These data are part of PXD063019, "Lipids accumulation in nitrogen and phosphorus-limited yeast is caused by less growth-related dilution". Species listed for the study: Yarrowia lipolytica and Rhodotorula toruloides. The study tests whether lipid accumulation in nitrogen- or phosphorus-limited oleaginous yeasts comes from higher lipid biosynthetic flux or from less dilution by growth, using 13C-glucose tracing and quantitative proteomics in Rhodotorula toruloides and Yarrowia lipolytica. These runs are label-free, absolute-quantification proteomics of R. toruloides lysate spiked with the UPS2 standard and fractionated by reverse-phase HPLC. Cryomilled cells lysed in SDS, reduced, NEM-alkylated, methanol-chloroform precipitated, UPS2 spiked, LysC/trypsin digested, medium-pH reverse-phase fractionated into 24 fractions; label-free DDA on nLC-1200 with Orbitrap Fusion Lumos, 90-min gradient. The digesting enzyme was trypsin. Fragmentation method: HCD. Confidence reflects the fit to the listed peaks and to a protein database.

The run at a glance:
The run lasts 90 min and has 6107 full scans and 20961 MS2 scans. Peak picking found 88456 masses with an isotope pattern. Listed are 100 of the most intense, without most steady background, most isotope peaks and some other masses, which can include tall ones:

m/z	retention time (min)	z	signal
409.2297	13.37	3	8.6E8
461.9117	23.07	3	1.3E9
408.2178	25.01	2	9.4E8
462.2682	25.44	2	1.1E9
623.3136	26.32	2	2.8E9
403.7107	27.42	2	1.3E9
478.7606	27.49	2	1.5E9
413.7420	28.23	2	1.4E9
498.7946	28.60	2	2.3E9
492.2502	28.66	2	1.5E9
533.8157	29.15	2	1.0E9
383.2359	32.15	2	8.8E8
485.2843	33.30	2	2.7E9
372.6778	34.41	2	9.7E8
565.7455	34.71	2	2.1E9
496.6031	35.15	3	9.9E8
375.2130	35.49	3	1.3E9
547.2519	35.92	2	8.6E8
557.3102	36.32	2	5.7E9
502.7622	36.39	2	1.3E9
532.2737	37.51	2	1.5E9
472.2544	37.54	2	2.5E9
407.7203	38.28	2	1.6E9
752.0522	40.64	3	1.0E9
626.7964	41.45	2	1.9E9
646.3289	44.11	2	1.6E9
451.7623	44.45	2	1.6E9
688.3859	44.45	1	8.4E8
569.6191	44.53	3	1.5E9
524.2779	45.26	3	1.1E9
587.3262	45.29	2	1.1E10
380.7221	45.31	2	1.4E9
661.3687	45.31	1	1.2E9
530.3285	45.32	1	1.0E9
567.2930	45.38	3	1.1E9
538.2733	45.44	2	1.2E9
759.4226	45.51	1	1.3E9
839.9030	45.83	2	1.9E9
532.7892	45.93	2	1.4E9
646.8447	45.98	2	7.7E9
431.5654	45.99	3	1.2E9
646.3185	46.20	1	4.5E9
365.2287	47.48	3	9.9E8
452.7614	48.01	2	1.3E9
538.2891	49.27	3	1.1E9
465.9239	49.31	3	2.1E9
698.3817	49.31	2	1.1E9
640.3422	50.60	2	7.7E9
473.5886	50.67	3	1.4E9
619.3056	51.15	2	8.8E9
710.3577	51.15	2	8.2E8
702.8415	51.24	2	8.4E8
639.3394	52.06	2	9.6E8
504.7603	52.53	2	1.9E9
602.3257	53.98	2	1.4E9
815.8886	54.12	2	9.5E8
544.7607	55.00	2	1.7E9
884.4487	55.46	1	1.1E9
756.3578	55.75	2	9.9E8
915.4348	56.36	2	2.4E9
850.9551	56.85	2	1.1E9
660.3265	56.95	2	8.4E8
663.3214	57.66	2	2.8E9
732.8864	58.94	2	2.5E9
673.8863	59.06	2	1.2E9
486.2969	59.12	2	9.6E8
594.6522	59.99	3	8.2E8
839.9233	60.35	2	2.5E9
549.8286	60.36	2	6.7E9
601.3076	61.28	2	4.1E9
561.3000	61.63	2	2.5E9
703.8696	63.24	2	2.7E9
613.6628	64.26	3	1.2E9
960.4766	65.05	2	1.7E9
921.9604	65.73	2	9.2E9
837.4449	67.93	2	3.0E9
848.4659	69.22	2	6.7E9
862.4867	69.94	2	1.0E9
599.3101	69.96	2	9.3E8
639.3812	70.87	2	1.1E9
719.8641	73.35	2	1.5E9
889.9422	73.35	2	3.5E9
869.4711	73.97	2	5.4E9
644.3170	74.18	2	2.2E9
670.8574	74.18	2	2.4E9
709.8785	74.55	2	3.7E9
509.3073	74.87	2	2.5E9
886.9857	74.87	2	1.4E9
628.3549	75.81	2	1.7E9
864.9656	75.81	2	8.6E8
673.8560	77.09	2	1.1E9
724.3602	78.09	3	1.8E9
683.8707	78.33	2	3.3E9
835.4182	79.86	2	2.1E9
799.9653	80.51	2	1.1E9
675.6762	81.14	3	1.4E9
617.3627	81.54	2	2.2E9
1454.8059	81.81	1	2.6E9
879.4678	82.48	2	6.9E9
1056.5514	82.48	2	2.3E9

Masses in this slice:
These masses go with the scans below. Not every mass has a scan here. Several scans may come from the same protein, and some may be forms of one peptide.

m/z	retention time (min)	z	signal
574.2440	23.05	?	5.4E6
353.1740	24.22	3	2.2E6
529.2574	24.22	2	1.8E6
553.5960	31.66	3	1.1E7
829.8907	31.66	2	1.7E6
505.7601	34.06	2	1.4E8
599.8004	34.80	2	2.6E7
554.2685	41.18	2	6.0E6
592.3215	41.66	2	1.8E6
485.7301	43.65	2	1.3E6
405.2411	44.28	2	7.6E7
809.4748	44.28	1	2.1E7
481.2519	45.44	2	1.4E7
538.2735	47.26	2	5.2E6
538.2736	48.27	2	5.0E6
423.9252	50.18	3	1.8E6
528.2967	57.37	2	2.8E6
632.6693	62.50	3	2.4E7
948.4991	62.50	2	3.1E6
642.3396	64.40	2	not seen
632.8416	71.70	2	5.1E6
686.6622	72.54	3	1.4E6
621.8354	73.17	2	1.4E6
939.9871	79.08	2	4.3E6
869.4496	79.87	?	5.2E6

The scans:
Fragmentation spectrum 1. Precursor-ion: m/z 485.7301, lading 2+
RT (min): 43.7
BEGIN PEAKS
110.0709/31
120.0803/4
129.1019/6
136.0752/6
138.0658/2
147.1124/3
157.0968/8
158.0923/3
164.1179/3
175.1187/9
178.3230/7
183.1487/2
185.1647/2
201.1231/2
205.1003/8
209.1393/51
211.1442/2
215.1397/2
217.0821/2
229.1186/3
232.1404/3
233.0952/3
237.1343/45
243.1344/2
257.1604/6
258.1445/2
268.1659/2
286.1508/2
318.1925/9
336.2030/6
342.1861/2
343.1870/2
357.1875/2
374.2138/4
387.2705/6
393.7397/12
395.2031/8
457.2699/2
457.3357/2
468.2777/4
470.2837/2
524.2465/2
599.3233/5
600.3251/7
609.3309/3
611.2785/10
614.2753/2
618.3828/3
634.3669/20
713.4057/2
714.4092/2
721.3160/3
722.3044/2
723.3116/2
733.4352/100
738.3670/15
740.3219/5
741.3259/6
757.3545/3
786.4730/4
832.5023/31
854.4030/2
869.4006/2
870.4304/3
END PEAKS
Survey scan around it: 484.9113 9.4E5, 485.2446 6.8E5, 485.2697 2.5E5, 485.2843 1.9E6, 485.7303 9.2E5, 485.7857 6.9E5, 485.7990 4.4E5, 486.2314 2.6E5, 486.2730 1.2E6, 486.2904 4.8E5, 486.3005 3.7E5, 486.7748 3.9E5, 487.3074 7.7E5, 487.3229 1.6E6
Ions assigned: 147.1124 = y(1); 609.3309 = y(5); 738.3670 = y(6); 869.4006 = y(7); 233.0952 = b(2); 129.1019 = y(1)-H2O; 205.1003 = a(2); 120.0803 = imm F
Best candidate: TMESFIDK [50%] or none of these [50%]
From: GMP synthase [glutamine-hydrolyzing] (AAT19DRAFT_15756, A0A2T0A4T3), if the peptide is right

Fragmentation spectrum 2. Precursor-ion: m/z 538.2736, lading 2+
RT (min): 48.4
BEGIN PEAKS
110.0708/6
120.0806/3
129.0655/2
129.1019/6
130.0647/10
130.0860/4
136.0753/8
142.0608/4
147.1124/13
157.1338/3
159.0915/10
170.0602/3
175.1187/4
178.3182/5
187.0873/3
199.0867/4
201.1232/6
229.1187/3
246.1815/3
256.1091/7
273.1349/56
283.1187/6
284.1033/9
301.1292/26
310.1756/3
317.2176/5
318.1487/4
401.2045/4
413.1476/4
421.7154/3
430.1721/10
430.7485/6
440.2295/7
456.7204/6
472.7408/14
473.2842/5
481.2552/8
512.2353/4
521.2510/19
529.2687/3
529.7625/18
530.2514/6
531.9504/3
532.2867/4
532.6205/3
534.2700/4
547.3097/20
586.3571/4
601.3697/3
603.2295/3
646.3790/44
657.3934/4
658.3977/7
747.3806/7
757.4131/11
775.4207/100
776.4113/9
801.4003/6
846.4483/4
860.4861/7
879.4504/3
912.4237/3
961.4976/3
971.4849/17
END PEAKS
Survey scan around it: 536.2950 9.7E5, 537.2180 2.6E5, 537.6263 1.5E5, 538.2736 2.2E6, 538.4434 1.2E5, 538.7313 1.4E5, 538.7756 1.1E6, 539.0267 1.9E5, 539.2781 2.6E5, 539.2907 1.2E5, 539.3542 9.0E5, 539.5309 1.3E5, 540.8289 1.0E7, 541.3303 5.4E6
Ions assigned: 147.1124 = y(1); 246.1815 = y(2); 317.2176 = y(3); 547.3097 = y(5); 646.3790 = y(6); 775.4207 = y(7); 961.4976 = y(8); 481.2552 = y(8)^2; 301.1292 = b(2); 430.1721 = b(3); 129.1019 = y(1)-H2O; 130.0860 = y(1)-NH3; 757.4131 = y(7)-H2O; 472.7408 = y(8)-NH3^2; 283.1187 = b(2)-H2O; 284.1033 = b(2)-NH3; 413.1476 = b(3)-NH3; 273.1349 = a(2); 529.2687 = parent-H2O^2; 529.7625 = parent-NH3^2; 201.1232 = internal VT; 229.1187 = internal EV; 401.2045 = internal VTEA; 159.0915 = imm W
Best candidate: NWEVTEAVK [99%]
From: RHTO0S03e05490g1_1 (RHTO0S_03e05490g, A0A061AS41)

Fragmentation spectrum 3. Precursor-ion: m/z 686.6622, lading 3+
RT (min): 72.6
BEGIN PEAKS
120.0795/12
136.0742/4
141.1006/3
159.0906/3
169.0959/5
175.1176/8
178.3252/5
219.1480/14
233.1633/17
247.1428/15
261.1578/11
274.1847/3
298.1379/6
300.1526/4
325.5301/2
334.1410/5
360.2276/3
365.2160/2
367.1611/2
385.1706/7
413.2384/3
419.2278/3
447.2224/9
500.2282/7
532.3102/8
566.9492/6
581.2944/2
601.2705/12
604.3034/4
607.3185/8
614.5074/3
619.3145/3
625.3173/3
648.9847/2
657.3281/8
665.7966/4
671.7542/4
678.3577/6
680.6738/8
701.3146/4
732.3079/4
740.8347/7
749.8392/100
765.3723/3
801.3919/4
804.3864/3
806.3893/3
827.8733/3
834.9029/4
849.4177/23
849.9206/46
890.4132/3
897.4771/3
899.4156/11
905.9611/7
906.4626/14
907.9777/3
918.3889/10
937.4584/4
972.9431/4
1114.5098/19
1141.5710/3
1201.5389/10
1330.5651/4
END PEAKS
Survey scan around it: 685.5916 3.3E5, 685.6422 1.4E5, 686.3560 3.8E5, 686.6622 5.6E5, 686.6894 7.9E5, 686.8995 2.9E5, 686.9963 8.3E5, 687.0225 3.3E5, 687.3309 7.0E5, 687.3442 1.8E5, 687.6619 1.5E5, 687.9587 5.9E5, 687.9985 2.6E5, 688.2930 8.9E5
Ions assigned: 175.1176 = y(1); 601.2705 = y(5); 732.3079 = y(6); 918.3889 = y(7); 1114.5098 = y(9); 1201.5389 = y(10); 665.7966 = y(11)^2; 701.3146 = y(12)^2; 749.8392 = y(13)^2; 806.3893 = y(14)^2; 834.9029 = y(15)^2; 899.4156 = y(16)^2; 972.9431 = y(17)^2; 261.1578 = b(2); 447.2224 = b(4); 500.2282 = y(8)-H2O^2; 740.8347 = y(13)-H2O^2; 890.4132 = y(16)-H2O^2; 233.1633 = a(2); 419.2278 = a(4); 141.1006 = internal PA-CO; 169.0959 = internal PA; 298.1379 = internal PAE; 300.1526 = internal EGL; 334.1410 = internal FEG; 385.1706 = internal PAES; 581.2944 = internal PAESPV; 120.0795 = imm F; 159.0906 = imm W
Best candidate: LFEGLPAESPVWMSHSDR [99%]
From: GMP synthase [glutamine-hydrolyzing] (AAT19DRAFT_15756, A0A2T0A4T3)

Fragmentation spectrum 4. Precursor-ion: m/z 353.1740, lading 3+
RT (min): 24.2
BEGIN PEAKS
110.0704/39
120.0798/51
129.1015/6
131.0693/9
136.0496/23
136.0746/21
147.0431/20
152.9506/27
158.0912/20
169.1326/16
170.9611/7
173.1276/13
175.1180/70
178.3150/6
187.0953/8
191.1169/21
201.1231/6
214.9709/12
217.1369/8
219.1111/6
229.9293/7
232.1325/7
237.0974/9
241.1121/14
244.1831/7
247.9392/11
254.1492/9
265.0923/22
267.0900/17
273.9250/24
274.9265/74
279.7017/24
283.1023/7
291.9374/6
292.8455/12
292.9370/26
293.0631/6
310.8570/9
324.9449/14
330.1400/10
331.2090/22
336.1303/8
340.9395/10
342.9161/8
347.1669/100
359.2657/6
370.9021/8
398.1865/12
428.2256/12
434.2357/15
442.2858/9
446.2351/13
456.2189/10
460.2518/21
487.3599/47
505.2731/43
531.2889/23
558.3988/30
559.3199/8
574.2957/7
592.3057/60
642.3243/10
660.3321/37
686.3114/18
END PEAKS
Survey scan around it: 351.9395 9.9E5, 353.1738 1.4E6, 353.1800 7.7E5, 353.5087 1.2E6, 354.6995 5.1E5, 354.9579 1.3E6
Ions assigned: 175.1180 = y(1); 347.1669 = y(3); 460.2518 = y(4); 531.2889 = y(5); 660.3321 = y(6); 398.1865 = b(3); 158.0912 = y(1)-NH3; 330.1400 = y(3)-NH3; 642.3243 = y(6)-H2O; 110.0704 = imm H
Best candidate: LM[Oxidation]HEAIGDR [99%]
From: GMP synthase [glutamine-hydrolyzing] (AAT19DRAFT_15756, A0A2T0A4T3)

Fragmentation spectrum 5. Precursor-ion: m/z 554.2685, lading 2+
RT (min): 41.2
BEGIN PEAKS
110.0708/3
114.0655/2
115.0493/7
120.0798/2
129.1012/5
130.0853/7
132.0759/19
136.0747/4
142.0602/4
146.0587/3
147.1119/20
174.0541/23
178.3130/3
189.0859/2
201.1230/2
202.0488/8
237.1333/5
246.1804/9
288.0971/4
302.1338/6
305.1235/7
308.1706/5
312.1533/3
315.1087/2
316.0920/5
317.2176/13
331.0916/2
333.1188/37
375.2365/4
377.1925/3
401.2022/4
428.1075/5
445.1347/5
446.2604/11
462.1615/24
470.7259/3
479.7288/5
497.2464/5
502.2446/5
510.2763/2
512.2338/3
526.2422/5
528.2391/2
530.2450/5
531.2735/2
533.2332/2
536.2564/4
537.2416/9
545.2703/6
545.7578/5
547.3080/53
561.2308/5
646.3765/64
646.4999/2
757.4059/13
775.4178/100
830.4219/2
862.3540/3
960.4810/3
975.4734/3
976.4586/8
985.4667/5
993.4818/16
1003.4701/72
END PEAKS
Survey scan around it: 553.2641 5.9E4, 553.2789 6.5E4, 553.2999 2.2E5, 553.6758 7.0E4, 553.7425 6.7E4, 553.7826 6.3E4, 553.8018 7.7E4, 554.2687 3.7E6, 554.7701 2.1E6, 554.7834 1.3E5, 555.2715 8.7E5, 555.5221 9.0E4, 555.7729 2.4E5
Against scan 2, the neutral mass is about 31.99 Da heavier. Shared peaks include that scan's y(1), y(2), y(3), y(5), y(6) and y(7). Shifted by that mass, divided by the ion's charge: that scan's b(2) to 333.1188, b(3) to 462.1615, y(8) to 993.4818, y(8)^2 to 497.2464.
Ions assigned: 147.1119 = y(1); 246.1804 = y(2); 317.2176 = y(3); 446.2604 = y(4); 547.3080 = y(5); 646.3765 = y(6); 775.4178 = y(7); 993.4818 = y(8); 497.2464 = y(8)^2; 333.1188 = b(2); 462.1615 = b(3); 561.2308 = b(4); 862.3540 = b(7); 129.1012 = y(1)-H2O; 130.0853 = y(1)-NH3; 757.4059 = y(7)-H2O; 975.4734 = y(8)-H2O; 976.4586 = y(8)-NH3; 315.1087 = b(2)-H2O; 316.0920 = b(2)-NH3; 445.1347 = b(3)-NH3; 305.1235 = a(2); 533.2332 = a(4); 545.7578 = parent-NH3^2; 201.1230 = internal VT; 302.1338 = internal TEA; 401.2022 = internal VTEA
Best candidate: NW[Dioxidation]EVTEAVK [90%]
From: RHTO0S03e05490g1_1 (RHTO0S_03e05490g, A0A061AS41)

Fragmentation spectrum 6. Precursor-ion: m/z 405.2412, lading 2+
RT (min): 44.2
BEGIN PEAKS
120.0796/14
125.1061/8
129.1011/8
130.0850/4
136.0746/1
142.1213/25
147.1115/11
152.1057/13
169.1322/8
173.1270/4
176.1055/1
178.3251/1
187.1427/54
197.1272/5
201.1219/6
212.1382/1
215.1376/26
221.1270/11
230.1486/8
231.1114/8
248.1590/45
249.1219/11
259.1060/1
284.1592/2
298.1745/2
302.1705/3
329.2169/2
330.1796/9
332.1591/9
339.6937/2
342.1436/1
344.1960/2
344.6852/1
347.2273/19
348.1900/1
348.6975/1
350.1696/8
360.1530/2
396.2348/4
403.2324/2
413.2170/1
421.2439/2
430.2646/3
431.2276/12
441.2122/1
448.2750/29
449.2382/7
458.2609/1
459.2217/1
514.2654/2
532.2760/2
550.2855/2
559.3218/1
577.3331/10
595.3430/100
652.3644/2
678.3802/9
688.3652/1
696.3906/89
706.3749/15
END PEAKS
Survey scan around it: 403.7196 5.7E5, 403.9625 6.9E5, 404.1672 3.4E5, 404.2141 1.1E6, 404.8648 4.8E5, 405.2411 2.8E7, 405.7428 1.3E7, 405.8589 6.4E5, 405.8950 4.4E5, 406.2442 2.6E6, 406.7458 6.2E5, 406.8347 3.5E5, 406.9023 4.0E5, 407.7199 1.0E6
Ions assigned: 147.1115 = y(1); 248.1590 = y(2); 347.2273 = y(3); 448.2750 = y(4); 595.3430 = y(5); 298.1745 = y(5)^2; 696.3906 = y(6); 348.6975 = y(6)^2; 215.1376 = b(2); 129.1011 = y(1)-H2O; 130.0850 = y(1)-NH3; 230.1486 = y(2)-H2O; 329.2169 = y(3)-H2O; 430.2646 = y(4)-H2O; 577.3331 = y(5)-H2O; 678.3802 = y(6)-H2O; 339.6937 = y(6)-H2O^2; 197.1272 = b(2)-H2O; 344.1960 = b(3)-H2O; 187.1427 = a(2); 396.2348 = parent-H2O^2; 173.1270 = internal TV-CO; 201.1219 = internal TV; 221.1270 = internal TF-CO; 231.1114 = internal TF-H2O; 249.1219 = internal TF; 284.1592 = internal TVT-H2O; 302.1705 = internal TVT; 330.1796 = internal FTV-H2O; 332.1591 = internal TFT-H2O; 348.1900 = internal FTV; 350.1696 = internal TFT; 449.2382 = internal TFTV; 120.0796 = imm F
Best candidate: LTFTVTK [99%]
From: RHTO0S03e05490g1_1 (RHTO0S_03e05490g, A0A061AS41)

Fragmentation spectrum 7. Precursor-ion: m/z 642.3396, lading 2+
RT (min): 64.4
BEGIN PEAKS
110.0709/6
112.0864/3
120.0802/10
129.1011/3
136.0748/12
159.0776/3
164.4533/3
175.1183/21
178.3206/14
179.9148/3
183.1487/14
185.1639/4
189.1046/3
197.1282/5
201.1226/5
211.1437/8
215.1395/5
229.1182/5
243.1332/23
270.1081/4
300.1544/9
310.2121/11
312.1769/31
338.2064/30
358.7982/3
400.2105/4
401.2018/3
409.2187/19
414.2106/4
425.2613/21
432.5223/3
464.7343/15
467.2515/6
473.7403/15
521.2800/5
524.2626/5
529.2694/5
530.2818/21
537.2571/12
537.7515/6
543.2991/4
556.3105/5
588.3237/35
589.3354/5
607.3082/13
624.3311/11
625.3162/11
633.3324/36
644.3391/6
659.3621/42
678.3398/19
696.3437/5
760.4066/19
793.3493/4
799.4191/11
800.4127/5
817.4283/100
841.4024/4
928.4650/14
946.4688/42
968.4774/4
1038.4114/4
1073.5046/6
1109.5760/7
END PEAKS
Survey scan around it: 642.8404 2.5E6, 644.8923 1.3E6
Ions assigned: 175.1183 = y(1); 312.1769 = y(2); 425.2613 = y(3); 588.3237 = y(4); 659.3621 = y(5); 760.4066 = y(6); 817.4283 = y(7); 409.2187 = y(7)^2; 946.4688 = y(8); 473.7403 = y(8)^2; 530.2818 = y(9)^2; 338.2064 = b(3); 467.2515 = b(4); 625.3162 = b(6); 799.4191 = y(7)-H2O; 400.2105 = y(7)-H2O^2; 928.4650 = y(8)-H2O; 464.7343 = y(8)-H2O^2; 521.2800 = y(9)-H2O^2; 607.3082 = b(6)-H2O; 678.3398 = b(7)-H2O; 841.4024 = b(8)-H2O; 197.1282 = a(2); 310.2121 = a(3); 633.3324 = parent-H2O^2; 159.0776 = internal GT; 215.1395 = internal LE-CO; 243.1332 = internal LE; 300.1544 = internal LEG; 401.2018 = internal LEGT; 414.2106 = internal YLH; 110.0709 = imm H; 112.0864 = imm R-NH3; 136.0748 = imm Y
Best candidate: [Gln->pyro-Glu]-QLLEGTAYLHR [99%]
From: [RNA-polymerase]-subunit kinase (RHTO0S_06e01310g, A0A061AUW9)

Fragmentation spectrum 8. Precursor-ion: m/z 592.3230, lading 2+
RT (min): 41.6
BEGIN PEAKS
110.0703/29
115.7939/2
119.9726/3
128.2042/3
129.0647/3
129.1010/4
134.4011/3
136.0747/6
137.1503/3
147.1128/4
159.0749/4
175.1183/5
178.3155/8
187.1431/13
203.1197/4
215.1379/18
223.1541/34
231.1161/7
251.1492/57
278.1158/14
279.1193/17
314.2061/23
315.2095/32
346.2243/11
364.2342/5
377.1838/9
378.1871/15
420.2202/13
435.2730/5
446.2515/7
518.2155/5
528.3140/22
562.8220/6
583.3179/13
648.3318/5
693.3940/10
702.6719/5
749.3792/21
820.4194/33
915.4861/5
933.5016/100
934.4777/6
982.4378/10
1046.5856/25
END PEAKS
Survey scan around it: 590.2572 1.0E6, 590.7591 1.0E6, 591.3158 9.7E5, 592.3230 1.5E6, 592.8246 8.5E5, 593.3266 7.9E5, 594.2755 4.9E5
Ions assigned: 175.1183 = y(1); 420.2202 = y(4); 648.3318 = y(6); 749.3792 = y(7); 820.4194 = y(8); 933.5016 = y(9); 1046.5856 = y(10); 251.1492 = b(2); 364.2342 = b(3); 435.2730 = b(4); 518.2155 = y(5)-NH3; 915.4861 = y(9)-H2O; 346.2243 = b(3)-H2O; 223.1541 = a(2); 583.3179 = parent-H2O^2; 159.0749 = internal SA; 187.1431 = internal TL-CO; 215.1379 = internal TL; 110.0703 = imm H
Best candidate: HLLATLDSSAR [99%]
From: Sensitive to high expression protein 9, mitochondrial (AAT19DRAFT_8694, A0A2T0AHZ4)

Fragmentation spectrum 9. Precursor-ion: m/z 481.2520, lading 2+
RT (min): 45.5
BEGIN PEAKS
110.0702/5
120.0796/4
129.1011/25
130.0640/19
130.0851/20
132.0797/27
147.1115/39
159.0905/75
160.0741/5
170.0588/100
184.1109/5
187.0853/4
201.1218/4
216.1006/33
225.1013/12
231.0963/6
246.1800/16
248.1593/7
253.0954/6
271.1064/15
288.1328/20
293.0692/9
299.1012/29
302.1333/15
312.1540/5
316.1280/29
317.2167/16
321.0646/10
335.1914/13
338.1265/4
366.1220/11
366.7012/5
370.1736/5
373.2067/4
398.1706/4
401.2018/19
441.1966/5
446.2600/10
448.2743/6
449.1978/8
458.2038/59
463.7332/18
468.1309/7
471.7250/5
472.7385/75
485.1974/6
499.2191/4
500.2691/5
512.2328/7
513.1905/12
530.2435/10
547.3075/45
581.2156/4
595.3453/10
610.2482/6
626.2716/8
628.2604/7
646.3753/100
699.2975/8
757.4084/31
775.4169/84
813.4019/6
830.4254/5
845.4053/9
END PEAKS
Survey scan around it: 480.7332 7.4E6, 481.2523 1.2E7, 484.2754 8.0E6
Against scan 2, the neutral mass is about 114.04 Da lighter. Recurring here: scan 2's y(1), y(2), y(3), y(5), y(6) and y(7). Shifted by that mass: that scan's b(3) to 316.1280 (b(2) here).
Ions assigned: 147.1115 = y(1); 246.1800 = y(2); 317.2167 = y(3); 446.2600 = y(4); 547.3075 = y(5); 646.3753 = y(6); 775.4169 = y(7); 316.1280 = b(2); 129.1011 = y(1)-H2O; 130.0851 = y(1)-NH3; 757.4084 = y(7)-H2O; 288.1328 = a(2); 472.7385 = parent-NH3^2; 201.1218 = internal VT; 231.0963 = internal TE; 302.1333 = internal TEA; 401.2018 = internal VTEA; 159.0905 = imm W
Best candidate: WEVTEAVK [99%]
From: RHTO0S03e05490g1_1 (RHTO0S_03e05490g, A0A061AS41)

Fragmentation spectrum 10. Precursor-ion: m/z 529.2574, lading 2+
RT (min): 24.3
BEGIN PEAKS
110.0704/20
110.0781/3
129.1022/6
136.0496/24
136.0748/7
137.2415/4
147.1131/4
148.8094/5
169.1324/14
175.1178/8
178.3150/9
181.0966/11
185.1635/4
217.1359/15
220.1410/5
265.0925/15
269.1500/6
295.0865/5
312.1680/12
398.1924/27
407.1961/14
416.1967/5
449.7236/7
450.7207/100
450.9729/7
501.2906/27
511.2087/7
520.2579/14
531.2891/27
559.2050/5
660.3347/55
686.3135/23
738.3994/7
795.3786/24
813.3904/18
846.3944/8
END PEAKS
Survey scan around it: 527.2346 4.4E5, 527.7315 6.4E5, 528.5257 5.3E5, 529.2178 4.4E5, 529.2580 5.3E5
Same neutral mass as scan 4, at another charge and at about the same time. A modification may sit on another residue here, which would move the fragments between the two sites. The peaks in common include scan 4's b(3), y(1), y(5) and y(6).
Ions assigned: 175.1178 = y(1); 531.2891 = y(5); 660.3347 = y(6); 813.3904 = y(7); 407.1961 = y(7)^2; 398.1924 = b(3); 795.3786 = y(7)-H2O; 217.1359 = a(2); 520.2579 = parent-H2O^2; 110.0704 = imm H
Best candidate: LMH[Oxidation]EAIGDR [55%] or LM[Oxidation]HEAIGDR [35%]
The peaks do not settle the modification site.
From: GMP synthase [glutamine-hydrolyzing] (AAT19DRAFT_15756, A0A2T0A4T3)

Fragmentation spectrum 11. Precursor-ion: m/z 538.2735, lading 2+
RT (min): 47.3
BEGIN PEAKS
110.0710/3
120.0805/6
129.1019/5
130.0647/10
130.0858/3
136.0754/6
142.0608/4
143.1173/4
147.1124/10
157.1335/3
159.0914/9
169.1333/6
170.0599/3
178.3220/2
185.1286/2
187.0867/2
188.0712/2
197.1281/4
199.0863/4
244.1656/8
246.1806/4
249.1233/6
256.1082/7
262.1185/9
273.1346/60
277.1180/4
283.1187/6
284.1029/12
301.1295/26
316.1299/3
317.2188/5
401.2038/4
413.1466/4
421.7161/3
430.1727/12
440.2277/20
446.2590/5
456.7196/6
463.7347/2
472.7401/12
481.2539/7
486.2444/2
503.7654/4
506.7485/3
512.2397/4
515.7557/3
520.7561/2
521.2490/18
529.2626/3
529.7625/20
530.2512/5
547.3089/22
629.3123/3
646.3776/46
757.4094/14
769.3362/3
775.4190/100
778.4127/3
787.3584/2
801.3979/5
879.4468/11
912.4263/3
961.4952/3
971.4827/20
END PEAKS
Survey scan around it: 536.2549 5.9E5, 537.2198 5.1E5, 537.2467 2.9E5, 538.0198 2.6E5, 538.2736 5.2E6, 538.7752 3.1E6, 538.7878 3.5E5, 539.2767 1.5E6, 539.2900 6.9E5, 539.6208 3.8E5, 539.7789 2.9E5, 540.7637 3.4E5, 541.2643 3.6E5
The same precursor as scan 2. The peaks in common include that scan's y(1), y(2), y(3), y(5), y(6), y(7), y(8) and y(8)^2.
Ions assigned: 147.1124 = y(1); 246.1806 = y(2); 317.2188 = y(3); 446.2590 = y(4); 547.3089 = y(5); 646.3776 = y(6); 775.4190 = y(7); 961.4952 = y(8); 481.2539 = y(8)^2; 301.1295 = b(2); 430.1727 = b(3); 129.1019 = y(1)-H2O; 130.0858 = y(1)-NH3; 757.4094 = y(7)-H2O; 472.7401 = y(8)-NH3^2; 283.1187 = b(2)-H2O; 284.1029 = b(2)-NH3; 413.1466 = b(3)-NH3; 273.1346 = a(2); 529.7625 = parent-NH3^2; 316.1299 = internal WE; 401.2038 = internal VTEA; 159.0914 = imm W
Best candidate: NWEVTEAVK [99%]
From: RHTO0S03e05490g1_1 (RHTO0S_03e05490g, A0A061AS41)

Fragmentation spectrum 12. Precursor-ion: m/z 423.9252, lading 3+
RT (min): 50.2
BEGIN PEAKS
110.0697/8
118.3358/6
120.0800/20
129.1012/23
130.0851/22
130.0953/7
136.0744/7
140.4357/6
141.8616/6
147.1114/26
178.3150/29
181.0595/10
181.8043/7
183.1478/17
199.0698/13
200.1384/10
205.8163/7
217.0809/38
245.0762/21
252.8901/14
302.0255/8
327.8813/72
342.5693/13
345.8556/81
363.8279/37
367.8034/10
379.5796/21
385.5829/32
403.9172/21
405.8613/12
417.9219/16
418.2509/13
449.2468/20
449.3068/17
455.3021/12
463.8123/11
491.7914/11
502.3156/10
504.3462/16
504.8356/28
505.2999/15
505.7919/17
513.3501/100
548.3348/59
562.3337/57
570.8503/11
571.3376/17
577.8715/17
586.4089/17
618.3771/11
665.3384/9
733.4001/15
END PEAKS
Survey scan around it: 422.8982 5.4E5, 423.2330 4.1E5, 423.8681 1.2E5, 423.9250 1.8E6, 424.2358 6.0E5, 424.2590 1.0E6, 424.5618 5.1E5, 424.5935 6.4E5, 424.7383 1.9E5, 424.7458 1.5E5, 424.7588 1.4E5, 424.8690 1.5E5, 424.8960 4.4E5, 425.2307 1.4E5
Ions assigned: 147.1114 = y(1); 586.4089 = y(5); 463.8123 = y(8)^2; 513.3501 = y(9)^2; 342.5693 = y(9)^3; 577.8715 = y(10)^2; 385.5829 = y(10)^3; 245.0762 = b(2); 449.2468 = b(8)^2; 505.7919 = b(9)^2; 562.3337 = b(10)^2; 129.1012 = y(1)-H2O; 130.0851 = y(1)-NH3; 455.3021 = y(8)-NH3^2; 504.8356 = y(9)-NH3^2; 217.0809 = a(2); 417.9219 = parent-H2O^3; 418.2509 = parent-NH3^3
Best candidate: DEVRALGRLLK [95%]
From: GMP synthase [glutamine-hydrolyzing] (AAT19DRAFT_15756, A0A2T0A4T3)

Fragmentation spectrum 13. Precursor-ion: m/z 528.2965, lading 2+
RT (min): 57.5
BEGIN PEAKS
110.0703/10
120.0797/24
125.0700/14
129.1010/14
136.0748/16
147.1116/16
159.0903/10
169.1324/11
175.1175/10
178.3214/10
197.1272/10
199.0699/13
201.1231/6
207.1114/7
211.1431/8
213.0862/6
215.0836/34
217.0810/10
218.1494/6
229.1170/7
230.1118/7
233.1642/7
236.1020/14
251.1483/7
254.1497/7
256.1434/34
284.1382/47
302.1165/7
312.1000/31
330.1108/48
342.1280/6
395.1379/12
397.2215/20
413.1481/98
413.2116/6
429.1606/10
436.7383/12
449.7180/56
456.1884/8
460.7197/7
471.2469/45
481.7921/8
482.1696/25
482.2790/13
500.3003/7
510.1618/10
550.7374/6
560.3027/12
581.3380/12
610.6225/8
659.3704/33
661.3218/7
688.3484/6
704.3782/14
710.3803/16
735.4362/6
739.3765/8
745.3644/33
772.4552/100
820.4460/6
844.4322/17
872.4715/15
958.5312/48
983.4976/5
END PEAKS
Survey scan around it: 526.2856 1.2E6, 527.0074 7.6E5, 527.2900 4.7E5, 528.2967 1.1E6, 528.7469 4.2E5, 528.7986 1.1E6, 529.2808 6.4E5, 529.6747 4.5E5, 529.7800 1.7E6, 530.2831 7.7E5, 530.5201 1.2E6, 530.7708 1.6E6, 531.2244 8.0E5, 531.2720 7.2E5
Ions assigned: 147.1116 = y(1); 218.1494 = y(2); 560.3027 = y(5); 659.3704 = y(6); 772.4552 = y(7); 958.5312 = y(8); 284.1382 = b(2); 397.2215 = b(3); 739.3765 = b(6); 129.1010 = y(1)-H2O; 201.1231 = y(2)-NH3; 256.1434 = a(2); 159.0903 = imm W
Best candidate: PWLVNEVAK [99%]
From: Proteophosphoglycan 5 (FGENESH: predicted gene_14.249, A0A0K3CPD8)

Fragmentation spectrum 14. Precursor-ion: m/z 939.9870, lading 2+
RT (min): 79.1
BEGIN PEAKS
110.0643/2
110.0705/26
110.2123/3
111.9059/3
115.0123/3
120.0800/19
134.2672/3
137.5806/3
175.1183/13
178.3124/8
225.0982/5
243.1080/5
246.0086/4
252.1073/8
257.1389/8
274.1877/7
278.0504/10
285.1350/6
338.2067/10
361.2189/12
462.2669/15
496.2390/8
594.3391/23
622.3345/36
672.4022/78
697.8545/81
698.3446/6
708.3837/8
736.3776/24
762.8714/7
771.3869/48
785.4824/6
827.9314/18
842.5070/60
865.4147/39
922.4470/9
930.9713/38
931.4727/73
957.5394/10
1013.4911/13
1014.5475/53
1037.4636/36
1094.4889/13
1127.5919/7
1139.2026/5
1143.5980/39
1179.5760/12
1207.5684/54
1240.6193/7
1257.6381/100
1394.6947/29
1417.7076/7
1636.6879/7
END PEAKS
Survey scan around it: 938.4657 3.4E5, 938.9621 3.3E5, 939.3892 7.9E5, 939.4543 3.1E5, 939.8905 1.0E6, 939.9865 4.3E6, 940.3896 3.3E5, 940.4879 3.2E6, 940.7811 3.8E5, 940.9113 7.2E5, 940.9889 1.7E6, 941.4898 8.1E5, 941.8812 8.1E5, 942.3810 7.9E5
Ions assigned: 175.1183 = y(1); 274.1877 = y(2); 361.2189 = y(3); 462.2669 = y(4); 672.4022 = y(6); 785.4824 = y(7); 842.5070 = y(8); 957.5394 = y(9); 1014.5475 = y(10); 1143.5980 = y(11); 1257.6381 = y(12); 1394.6947 = y(13); 697.8545 = y(13)^2; 771.3869 = y(14)^2; 827.9314 = y(15)^2; 338.2067 = b(3); 622.3345 = b(5); 736.3776 = b(6); 865.4147 = b(7); 922.4470 = b(8); 1037.4636 = b(9); 1094.4889 = b(10); 1207.5684 = b(11); 1417.7076 = b(13); 1240.6193 = y(12)-NH3; 762.8714 = y(14)-NH3^2; 594.3391 = a(5); 708.3837 = a(6); 1179.5760 = a(11); 930.9713 = parent-H2O^2; 931.4727 = parent-NH3^2; 252.1073 = internal HN; 257.1389 = internal FH-CO; 285.1350 = internal FH; 110.0705 = imm H; 120.0800 = imm F
Best candidate: [Gln->pyro-Glu]-QIIFHNEGDGLPITSVR [99%]
From: [RNA-polymerase]-subunit kinase (RHTO0S_06e01310g, A0A061AUW9)

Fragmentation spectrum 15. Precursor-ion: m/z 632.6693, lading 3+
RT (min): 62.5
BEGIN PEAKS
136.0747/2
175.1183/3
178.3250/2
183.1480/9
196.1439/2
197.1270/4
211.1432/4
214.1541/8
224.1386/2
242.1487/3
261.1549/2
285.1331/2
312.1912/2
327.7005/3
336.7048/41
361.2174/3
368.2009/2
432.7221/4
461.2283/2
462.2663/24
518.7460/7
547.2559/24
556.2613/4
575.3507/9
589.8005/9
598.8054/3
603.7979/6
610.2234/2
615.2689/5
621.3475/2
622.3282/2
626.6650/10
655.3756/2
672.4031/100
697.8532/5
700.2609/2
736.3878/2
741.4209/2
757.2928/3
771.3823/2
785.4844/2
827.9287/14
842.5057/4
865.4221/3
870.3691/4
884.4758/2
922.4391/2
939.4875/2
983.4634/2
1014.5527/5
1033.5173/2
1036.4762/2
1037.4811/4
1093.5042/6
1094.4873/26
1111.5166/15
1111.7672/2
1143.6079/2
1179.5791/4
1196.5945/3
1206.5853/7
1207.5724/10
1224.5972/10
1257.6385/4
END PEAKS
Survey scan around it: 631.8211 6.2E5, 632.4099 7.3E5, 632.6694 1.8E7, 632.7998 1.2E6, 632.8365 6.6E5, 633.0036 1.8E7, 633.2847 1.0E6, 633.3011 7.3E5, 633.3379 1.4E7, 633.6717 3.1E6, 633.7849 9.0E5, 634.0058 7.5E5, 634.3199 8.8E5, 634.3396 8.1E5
Against scan 14, this peptide measures about 17.03 Da heavier. Shared peaks include scan 14's y(7), y(8), y(10), y(11), y(12), y(13)^2, y(14)^2 and y(15)^2. Moved by the same mass: that scan's b(10) to 1111.5166, b(11) to 1224.5972.
Ions assigned: 175.1183 = y(1); 361.2174 = y(3); 462.2663 = y(4); 575.3507 = y(5); 672.4031 = y(6); 336.7048 = y(6)^2; 785.4844 = y(7); 842.5057 = y(8); 1014.5527 = y(10); 1143.6079 = y(11); 1257.6385 = y(12); 697.8532 = y(13)^2; 771.3823 = y(14)^2; 827.9287 = y(15)^2; 884.4758 = y(16)^2; 242.1487 = b(2); 1111.5166 = b(10); 556.2613 = b(10)^2; 1224.5972 = b(11); 655.3756 = y(6)-NH3; 327.7005 = y(6)-H2O^2; 224.1386 = b(2)-H2O; 621.3475 = b(5)-H2O; 622.3282 = b(5)-NH3; 368.2009 = b(6)-H2O^2; 865.4221 = b(7)-NH3; 432.7221 = b(7)-H2O^2; 922.4391 = b(8)-NH3; 461.2283 = b(8)-H2O^2; 1036.4762 = b(9)-H2O; 518.7460 = b(9)-H2O^2; 1093.5042 = b(10)-H2O; 1094.4873 = b(10)-NH3; 547.2559 = b(10)-H2O^2; 1206.5853 = b(11)-H2O; 1207.5724 = b(11)-NH3; 603.7979 = b(11)-H2O^2; 214.1541 = a(2); 1196.5945 = a(11); 626.6650 = parent-H2O^3; 183.1480 = internal LP-CO; 211.1432 = internal LP; 285.1331 = internal FH; 312.1912 = internal PIT
Best candidate: QIIFHNEGDGLPITSVR [99%]
From: [RNA-polymerase]-subunit kinase (RHTO0S_06e01310g, A0A061AUW9)

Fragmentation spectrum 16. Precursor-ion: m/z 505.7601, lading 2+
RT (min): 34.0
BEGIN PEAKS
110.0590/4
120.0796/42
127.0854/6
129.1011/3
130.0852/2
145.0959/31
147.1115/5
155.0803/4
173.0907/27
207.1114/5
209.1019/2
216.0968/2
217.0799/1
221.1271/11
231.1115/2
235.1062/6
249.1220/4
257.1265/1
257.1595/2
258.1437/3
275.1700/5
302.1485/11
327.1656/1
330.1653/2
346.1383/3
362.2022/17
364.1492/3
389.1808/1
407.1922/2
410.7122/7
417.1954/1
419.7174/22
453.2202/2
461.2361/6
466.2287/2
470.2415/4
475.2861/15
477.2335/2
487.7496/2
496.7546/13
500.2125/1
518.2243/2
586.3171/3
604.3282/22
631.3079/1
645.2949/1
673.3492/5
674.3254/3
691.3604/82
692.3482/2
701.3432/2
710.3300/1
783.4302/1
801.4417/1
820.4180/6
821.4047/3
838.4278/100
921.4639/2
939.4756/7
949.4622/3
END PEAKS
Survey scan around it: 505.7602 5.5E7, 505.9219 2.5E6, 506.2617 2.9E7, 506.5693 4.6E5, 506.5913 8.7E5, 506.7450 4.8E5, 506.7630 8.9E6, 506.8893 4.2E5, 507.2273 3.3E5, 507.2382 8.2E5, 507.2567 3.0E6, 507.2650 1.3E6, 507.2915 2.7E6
Ions assigned: 147.1115 = y(1); 275.1700 = y(2); 362.2022 = y(3); 475.2861 = y(4); 604.3282 = y(5); 691.3604 = y(6); 838.4278 = y(7); 419.7174 = y(7)^2; 939.4756 = y(8); 470.2415 = y(8)^2; 173.0907 = b(2); 407.1922 = b(4); 129.1011 = y(1)-H2O; 130.0852 = y(1)-NH3; 257.1595 = y(2)-H2O; 258.1437 = y(2)-NH3; 586.3171 = y(5)-H2O; 673.3492 = y(6)-H2O; 820.4180 = y(7)-H2O; 821.4047 = y(7)-NH3; 410.7122 = y(7)-H2O^2; 921.4639 = y(8)-H2O; 461.2361 = y(8)-H2O^2; 155.0803 = b(2)-H2O; 302.1485 = b(3)-H2O; 389.1808 = b(4)-H2O; 518.2243 = b(5)-H2O; 631.3079 = b(6)-H2O; 145.0959 = a(2); 496.7546 = parent-H2O^2; 207.1114 = internal FS-CO; 216.0968 = internal SQ; 217.0799 = internal SE; 221.1271 = internal TF-CO; 231.1115 = internal TF-H2O; 235.1062 = internal FS; 249.1220 = internal TF; 330.1653 = internal SEL; 346.1383 = internal FSE-H2O; 364.1492 = internal FSE; 417.1954 = internal SELS; 477.2335 = internal FSEL; 120.0796 = imm F
Best candidate: ATFSELSQK [60%] or ATFSEISQK [35%]
These differ only by I and L, which have the same mass.
From: RHTO0S03e05490g1_1 (RHTO0S_03e05490g, A0A061AS41)

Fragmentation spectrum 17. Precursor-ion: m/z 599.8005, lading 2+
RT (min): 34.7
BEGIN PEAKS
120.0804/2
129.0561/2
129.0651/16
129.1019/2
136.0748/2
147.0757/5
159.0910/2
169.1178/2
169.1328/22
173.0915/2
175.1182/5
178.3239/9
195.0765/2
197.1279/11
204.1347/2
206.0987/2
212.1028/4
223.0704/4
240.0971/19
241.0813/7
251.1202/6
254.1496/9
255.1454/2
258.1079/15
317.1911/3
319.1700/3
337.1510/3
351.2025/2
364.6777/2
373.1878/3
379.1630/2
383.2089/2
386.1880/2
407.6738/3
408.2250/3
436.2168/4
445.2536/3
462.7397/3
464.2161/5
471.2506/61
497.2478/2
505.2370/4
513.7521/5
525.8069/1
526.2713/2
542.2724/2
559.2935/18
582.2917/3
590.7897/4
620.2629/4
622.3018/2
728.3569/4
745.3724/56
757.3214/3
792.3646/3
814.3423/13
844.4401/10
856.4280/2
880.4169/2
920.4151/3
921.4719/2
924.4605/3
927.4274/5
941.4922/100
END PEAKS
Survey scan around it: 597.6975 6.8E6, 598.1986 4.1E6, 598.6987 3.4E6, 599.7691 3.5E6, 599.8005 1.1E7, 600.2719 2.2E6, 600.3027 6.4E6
Ions assigned: 175.1182 = y(1); 317.1911 = y(3); 445.2536 = y(4); 559.2935 = y(5); 745.3724 = y(6); 373.1878 = y(6)^2; 844.4401 = y(7); 941.4922 = y(8); 471.2506 = y(8)^2; 258.1079 = b(2); 542.2724 = y(5)-NH3; 364.6777 = y(6)-NH3^2; 924.4605 = y(8)-NH3; 462.7397 = y(8)-NH3^2; 240.0971 = b(2)-H2O; 241.0813 = b(2)-NH3; 337.1510 = b(3)-H2O; 436.2168 = b(4)-H2O; 622.3018 = b(5)-H2O; 590.7897 = parent-H2O^2; 169.1328 = internal PV-CO; 197.1279 = internal PV; 383.2089 = internal PVW; 497.2478 = internal PVWN; 159.0910 = imm W
Best candidate: EQPVWNQAAR [99%]
From: Proteophosphoglycan 5 (FGENESH: predicted gene_14.249, A0A0K3CPD8)

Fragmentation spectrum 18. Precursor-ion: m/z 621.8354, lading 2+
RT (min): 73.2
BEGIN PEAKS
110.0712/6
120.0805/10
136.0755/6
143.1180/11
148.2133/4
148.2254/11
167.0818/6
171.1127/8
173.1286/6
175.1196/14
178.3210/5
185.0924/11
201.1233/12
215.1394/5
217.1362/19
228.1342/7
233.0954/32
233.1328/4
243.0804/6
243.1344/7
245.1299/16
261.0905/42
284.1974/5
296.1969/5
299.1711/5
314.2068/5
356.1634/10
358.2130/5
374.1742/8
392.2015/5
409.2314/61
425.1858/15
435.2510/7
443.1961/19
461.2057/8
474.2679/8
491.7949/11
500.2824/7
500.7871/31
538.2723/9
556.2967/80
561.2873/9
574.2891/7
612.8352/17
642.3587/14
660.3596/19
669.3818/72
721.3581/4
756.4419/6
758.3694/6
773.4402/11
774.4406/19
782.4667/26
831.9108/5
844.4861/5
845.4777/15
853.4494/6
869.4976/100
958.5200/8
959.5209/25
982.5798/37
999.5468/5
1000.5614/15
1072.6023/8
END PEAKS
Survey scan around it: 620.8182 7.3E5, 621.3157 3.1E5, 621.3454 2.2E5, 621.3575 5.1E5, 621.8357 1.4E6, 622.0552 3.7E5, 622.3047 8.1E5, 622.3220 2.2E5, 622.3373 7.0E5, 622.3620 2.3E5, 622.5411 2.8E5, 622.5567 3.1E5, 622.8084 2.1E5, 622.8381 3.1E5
Ions assigned: 175.1196 = y(1); 409.2314 = y(3); 556.2967 = y(4); 669.3818 = y(5); 782.4667 = y(6); 869.4976 = y(7); 435.2510 = y(7)^2; 982.5798 = y(8); 491.7949 = y(8)^2; 261.0905 = b(2); 374.1742 = b(3); 461.2057 = b(4); 574.2891 = b(5); 392.2015 = y(3)-NH3; 243.0804 = b(2)-H2O; 356.1634 = b(3)-H2O; 443.1961 = b(4)-H2O; 233.0954 = a(2); 612.8352 = parent-H2O^2; 173.1286 = internal IS-CO; 201.1233 = internal IS; 217.1362 = internal MI-CO; 245.1299 = internal MI; 296.1969 = internal ISL-H2O; 314.2068 = internal ISL; 358.2130 = internal LFP; 110.0712 = imm H; 120.0805 = imm F
Best candidate: EMISLLFPHR [99%]
From: BY PROTMAP: gi|342321017|gb|EGU12955.1| Proteophosphoglycan ppg4 [Rhodotorula glutinis ATCC 204091] (FGENESH: predicted gene_5.505, A0A0K3CBH1)

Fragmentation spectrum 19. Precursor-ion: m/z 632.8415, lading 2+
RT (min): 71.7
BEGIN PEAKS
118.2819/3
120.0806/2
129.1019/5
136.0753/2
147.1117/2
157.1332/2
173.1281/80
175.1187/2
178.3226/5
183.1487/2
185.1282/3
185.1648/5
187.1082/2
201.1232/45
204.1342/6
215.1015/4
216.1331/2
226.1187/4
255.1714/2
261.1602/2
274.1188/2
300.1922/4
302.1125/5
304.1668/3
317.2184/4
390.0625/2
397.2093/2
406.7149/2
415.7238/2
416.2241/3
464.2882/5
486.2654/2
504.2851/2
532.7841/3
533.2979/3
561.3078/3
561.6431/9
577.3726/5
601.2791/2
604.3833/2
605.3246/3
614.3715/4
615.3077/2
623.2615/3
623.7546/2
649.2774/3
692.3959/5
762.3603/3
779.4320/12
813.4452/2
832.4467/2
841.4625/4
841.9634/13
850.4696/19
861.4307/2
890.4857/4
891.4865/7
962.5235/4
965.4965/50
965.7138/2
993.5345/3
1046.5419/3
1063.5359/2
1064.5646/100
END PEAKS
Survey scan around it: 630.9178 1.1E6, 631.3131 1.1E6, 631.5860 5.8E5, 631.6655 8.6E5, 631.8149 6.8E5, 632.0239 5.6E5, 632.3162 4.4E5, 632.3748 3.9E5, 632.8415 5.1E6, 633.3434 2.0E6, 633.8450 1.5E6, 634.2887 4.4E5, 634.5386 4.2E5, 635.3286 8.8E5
Ions assigned: 147.1117 = y(1); 204.1342 = y(2); 317.2184 = y(3); 464.2882 = y(4); 577.3726 = y(5); 692.3959 = y(6); 779.4320 = y(7); 850.4696 = y(8); 965.4965 = y(9); 1064.5646 = y(10); 532.7841 = y(10)^2; 201.1232 = b(2); 300.1922 = b(3); 129.1019 = y(1)-H2O; 187.1082 = y(2)-NH3; 397.2093 = b(4)-H2O; 173.1281 = a(2); 215.1015 = internal VD; 261.1602 = internal LF; 120.0806 = imm F
Best candidate: TVVDASDLFLGK [99%]
From: GMP synthase [glutamine-hydrolyzing] (AAT19DRAFT_15756, A0A2T0A4T3)

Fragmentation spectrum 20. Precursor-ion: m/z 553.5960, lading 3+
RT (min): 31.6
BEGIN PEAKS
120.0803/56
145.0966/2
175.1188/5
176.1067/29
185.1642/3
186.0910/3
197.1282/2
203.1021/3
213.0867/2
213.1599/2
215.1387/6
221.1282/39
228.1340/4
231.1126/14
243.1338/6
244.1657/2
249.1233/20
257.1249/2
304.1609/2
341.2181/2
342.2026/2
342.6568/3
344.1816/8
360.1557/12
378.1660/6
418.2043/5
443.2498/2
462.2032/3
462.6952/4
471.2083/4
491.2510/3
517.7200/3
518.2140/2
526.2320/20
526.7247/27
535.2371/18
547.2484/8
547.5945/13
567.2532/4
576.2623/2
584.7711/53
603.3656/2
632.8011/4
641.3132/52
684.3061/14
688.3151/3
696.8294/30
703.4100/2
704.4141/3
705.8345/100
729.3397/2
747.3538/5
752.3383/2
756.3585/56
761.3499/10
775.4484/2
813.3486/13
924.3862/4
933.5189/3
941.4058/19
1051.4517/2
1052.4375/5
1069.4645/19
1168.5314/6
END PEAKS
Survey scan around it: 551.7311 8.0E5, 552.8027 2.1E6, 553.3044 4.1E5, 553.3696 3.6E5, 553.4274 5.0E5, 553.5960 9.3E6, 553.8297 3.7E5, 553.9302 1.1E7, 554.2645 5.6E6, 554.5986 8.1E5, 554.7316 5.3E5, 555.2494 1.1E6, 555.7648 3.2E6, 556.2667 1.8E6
Ions assigned: 175.1188 = y(1); 304.1609 = y(2); 418.2043 = y(3); 547.2484 = y(4); 684.3061 = y(5); 342.6568 = y(5)^2; 813.3486 = y(6); 941.4058 = y(7); 471.2083 = y(7)^2; 1069.4645 = y(8); 535.2371 = y(8)^2; 1168.5314 = y(9); 584.7711 = y(9)^2; 641.3132 = y(10)^2; 705.8345 = y(11)^2; 756.3585 = y(12)^2; 249.1233 = b(2); 378.1660 = b(3); 491.2510 = b(4); 924.3862 = y(7)-NH3; 462.2032 = y(7)-H2O^2; 462.6952 = y(7)-NH3^2; 1051.4517 = y(8)-H2O; 1052.4375 = y(8)-NH3; 526.2320 = y(8)-H2O^2; 526.7247 = y(8)-NH3^2; 576.2623 = y(9)-NH3^2; 632.8011 = y(10)-NH3^2; 696.8294 = y(11)-H2O^2; 747.3538 = y(12)-H2O^2; 231.1126 = b(2)-H2O; 360.1557 = b(3)-H2O; 221.1282 = a(2); 547.5945 = parent-H2O^3; 185.1642 = internal LV-CO; 213.1599 = internal LV; 215.1387 = internal EL-CO; 228.1340 = internal VQ; 243.1338 = internal EL; 257.1249 = internal QQ; 341.2181 = internal LVQ; 342.2026 = internal ELV; 344.1816 = internal TEL; 443.2498 = internal TELV; 120.0803 = imm F
Best candidate: FTELVQQEHENER [99%]
From: Sensitive to high expression protein 9, mitochondrial (AAT19DRAFT_8694, A0A2T0AHZ4)

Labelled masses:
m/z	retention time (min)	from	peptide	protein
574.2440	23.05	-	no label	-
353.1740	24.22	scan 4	LM[Oxidation]HEAIGDR	GMP synthase [glutamine-hydrolyzing] (A0A2T0A4T3)
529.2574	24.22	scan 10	LMH[Oxidation]EAIGDR (site uncertain)	GMP synthase [glutamine-hydrolyzing] (A0A2T0A4T3)
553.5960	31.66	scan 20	FTELVQQEHENER	Sensitive to high expression protein 9, mitochondrial (A0A2T0AHZ4)
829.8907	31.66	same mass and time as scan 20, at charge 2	FTELVQQEHENER	Sensitive to high expression protein 9, mitochondrial (A0A2T0AHZ4)
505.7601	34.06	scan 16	ATFSELSQK (I or L uncertain)	RHTO0S03e05490g1_1 (A0A061AS41)
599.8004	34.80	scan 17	EQPVWNQAAR	Proteophosphoglycan 5 (A0A0K3CPD8)
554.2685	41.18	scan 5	NW[Dioxidation]EVTEAVK	RHTO0S03e05490g1_1 (A0A061AS41)
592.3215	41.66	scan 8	HLLATLDSSAR	Sensitive to high expression protein 9, mitochondrial (A0A2T0AHZ4)
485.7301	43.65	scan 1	TMESFIDK (uncertain)	GMP synthase [glutamine-hydrolyzing] (A0A2T0A4T3), if the peptide is right
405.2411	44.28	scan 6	LTFTVTK	RHTO0S03e05490g1_1 (A0A061AS41)
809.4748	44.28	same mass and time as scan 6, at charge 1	LTFTVTK	RHTO0S03e05490g1_1 (A0A061AS41)
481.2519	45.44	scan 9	WEVTEAVK	RHTO0S03e05490g1_1 (A0A061AS41)
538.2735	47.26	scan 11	NWEVTEAVK	RHTO0S03e05490g1_1 (A0A061AS41)
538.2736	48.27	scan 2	NWEVTEAVK	RHTO0S03e05490g1_1 (A0A061AS41)
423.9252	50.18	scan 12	DEVRALGRLLK	GMP synthase [glutamine-hydrolyzing] (A0A2T0A4T3)
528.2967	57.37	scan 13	PWLVNEVAK	Proteophosphoglycan 5 (A0A0K3CPD8)
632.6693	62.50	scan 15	QIIFHNEGDGLPITSVR	[RNA-polymerase]-subunit kinase (A0A061AUW9)
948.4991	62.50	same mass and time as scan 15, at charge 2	QIIFHNEGDGLPITSVR	[RNA-polymerase]-subunit kinase (A0A061AUW9)
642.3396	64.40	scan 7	[Gln->pyro-Glu]-QLLEGTAYLHR	[RNA-polymerase]-subunit kinase (A0A061AUW9)
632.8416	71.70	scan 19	TVVDASDLFLGK	GMP synthase [glutamine-hydrolyzing] (A0A2T0A4T3)
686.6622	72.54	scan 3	LFEGLPAESPVWMSHSDR	GMP synthase [glutamine-hydrolyzing] (A0A2T0A4T3)
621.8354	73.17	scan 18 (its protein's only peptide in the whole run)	EMISLLFPHR	BY PROTMAP: gi|342321017|gb|EGU12955.1| Proteophosphoglycan ppg4 [Rhodotorula glutinis ATCC 204091] (A0A0K3CBH1) (rests on one peptide)
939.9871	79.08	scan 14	[Gln->pyro-Glu]-QIIFHNEGDGLPITSVR	[RNA-polymerase]-subunit kinase (A0A061AUW9)
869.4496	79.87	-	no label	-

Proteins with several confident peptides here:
- Scans 2, 5, 6, 9, 11 and 16: 4 peptides of RHTO0S03e05490g1_1 (RHTO0S_03e05490g, A0A061AS41). These scans cover residues 165-173, 270-278 and 328-334 of its 383 residues.
- Scans 3, 4, 10, 12 and 19: 4 peptides of GMP synthase [glutamine-hydrolyzing] (AAT19DRAFT_15756, A0A2T0A4T3). These scans cover residues 152-169, 270-278, 310-321 and 416-426 of its 559 residues. Scan 1 may belong here too.
- Scans 7, 14 and 15: 2 peptides of [RNA-polymerase]-subunit kinase (RHTO0S_06e01310g, A0A061AUW9). These scans cover residues 767-783 and 850-860 of its 1217 residues.
- Scans 8 and 20: 2 peptides of Sensitive to high expression protein 9, mitochondrial (AAT19DRAFT_8694, A0A2T0AHZ4). These scans cover residues 97-107 and 202-214 of its 446 residues.
- Scans 13 and 17: 2 peptides of Proteophosphoglycan 5 (FGENESH: predicted gene_14.249, A0A0K3CPD8). These scans cover residues 218-226 and 338-347 of its 429 residues.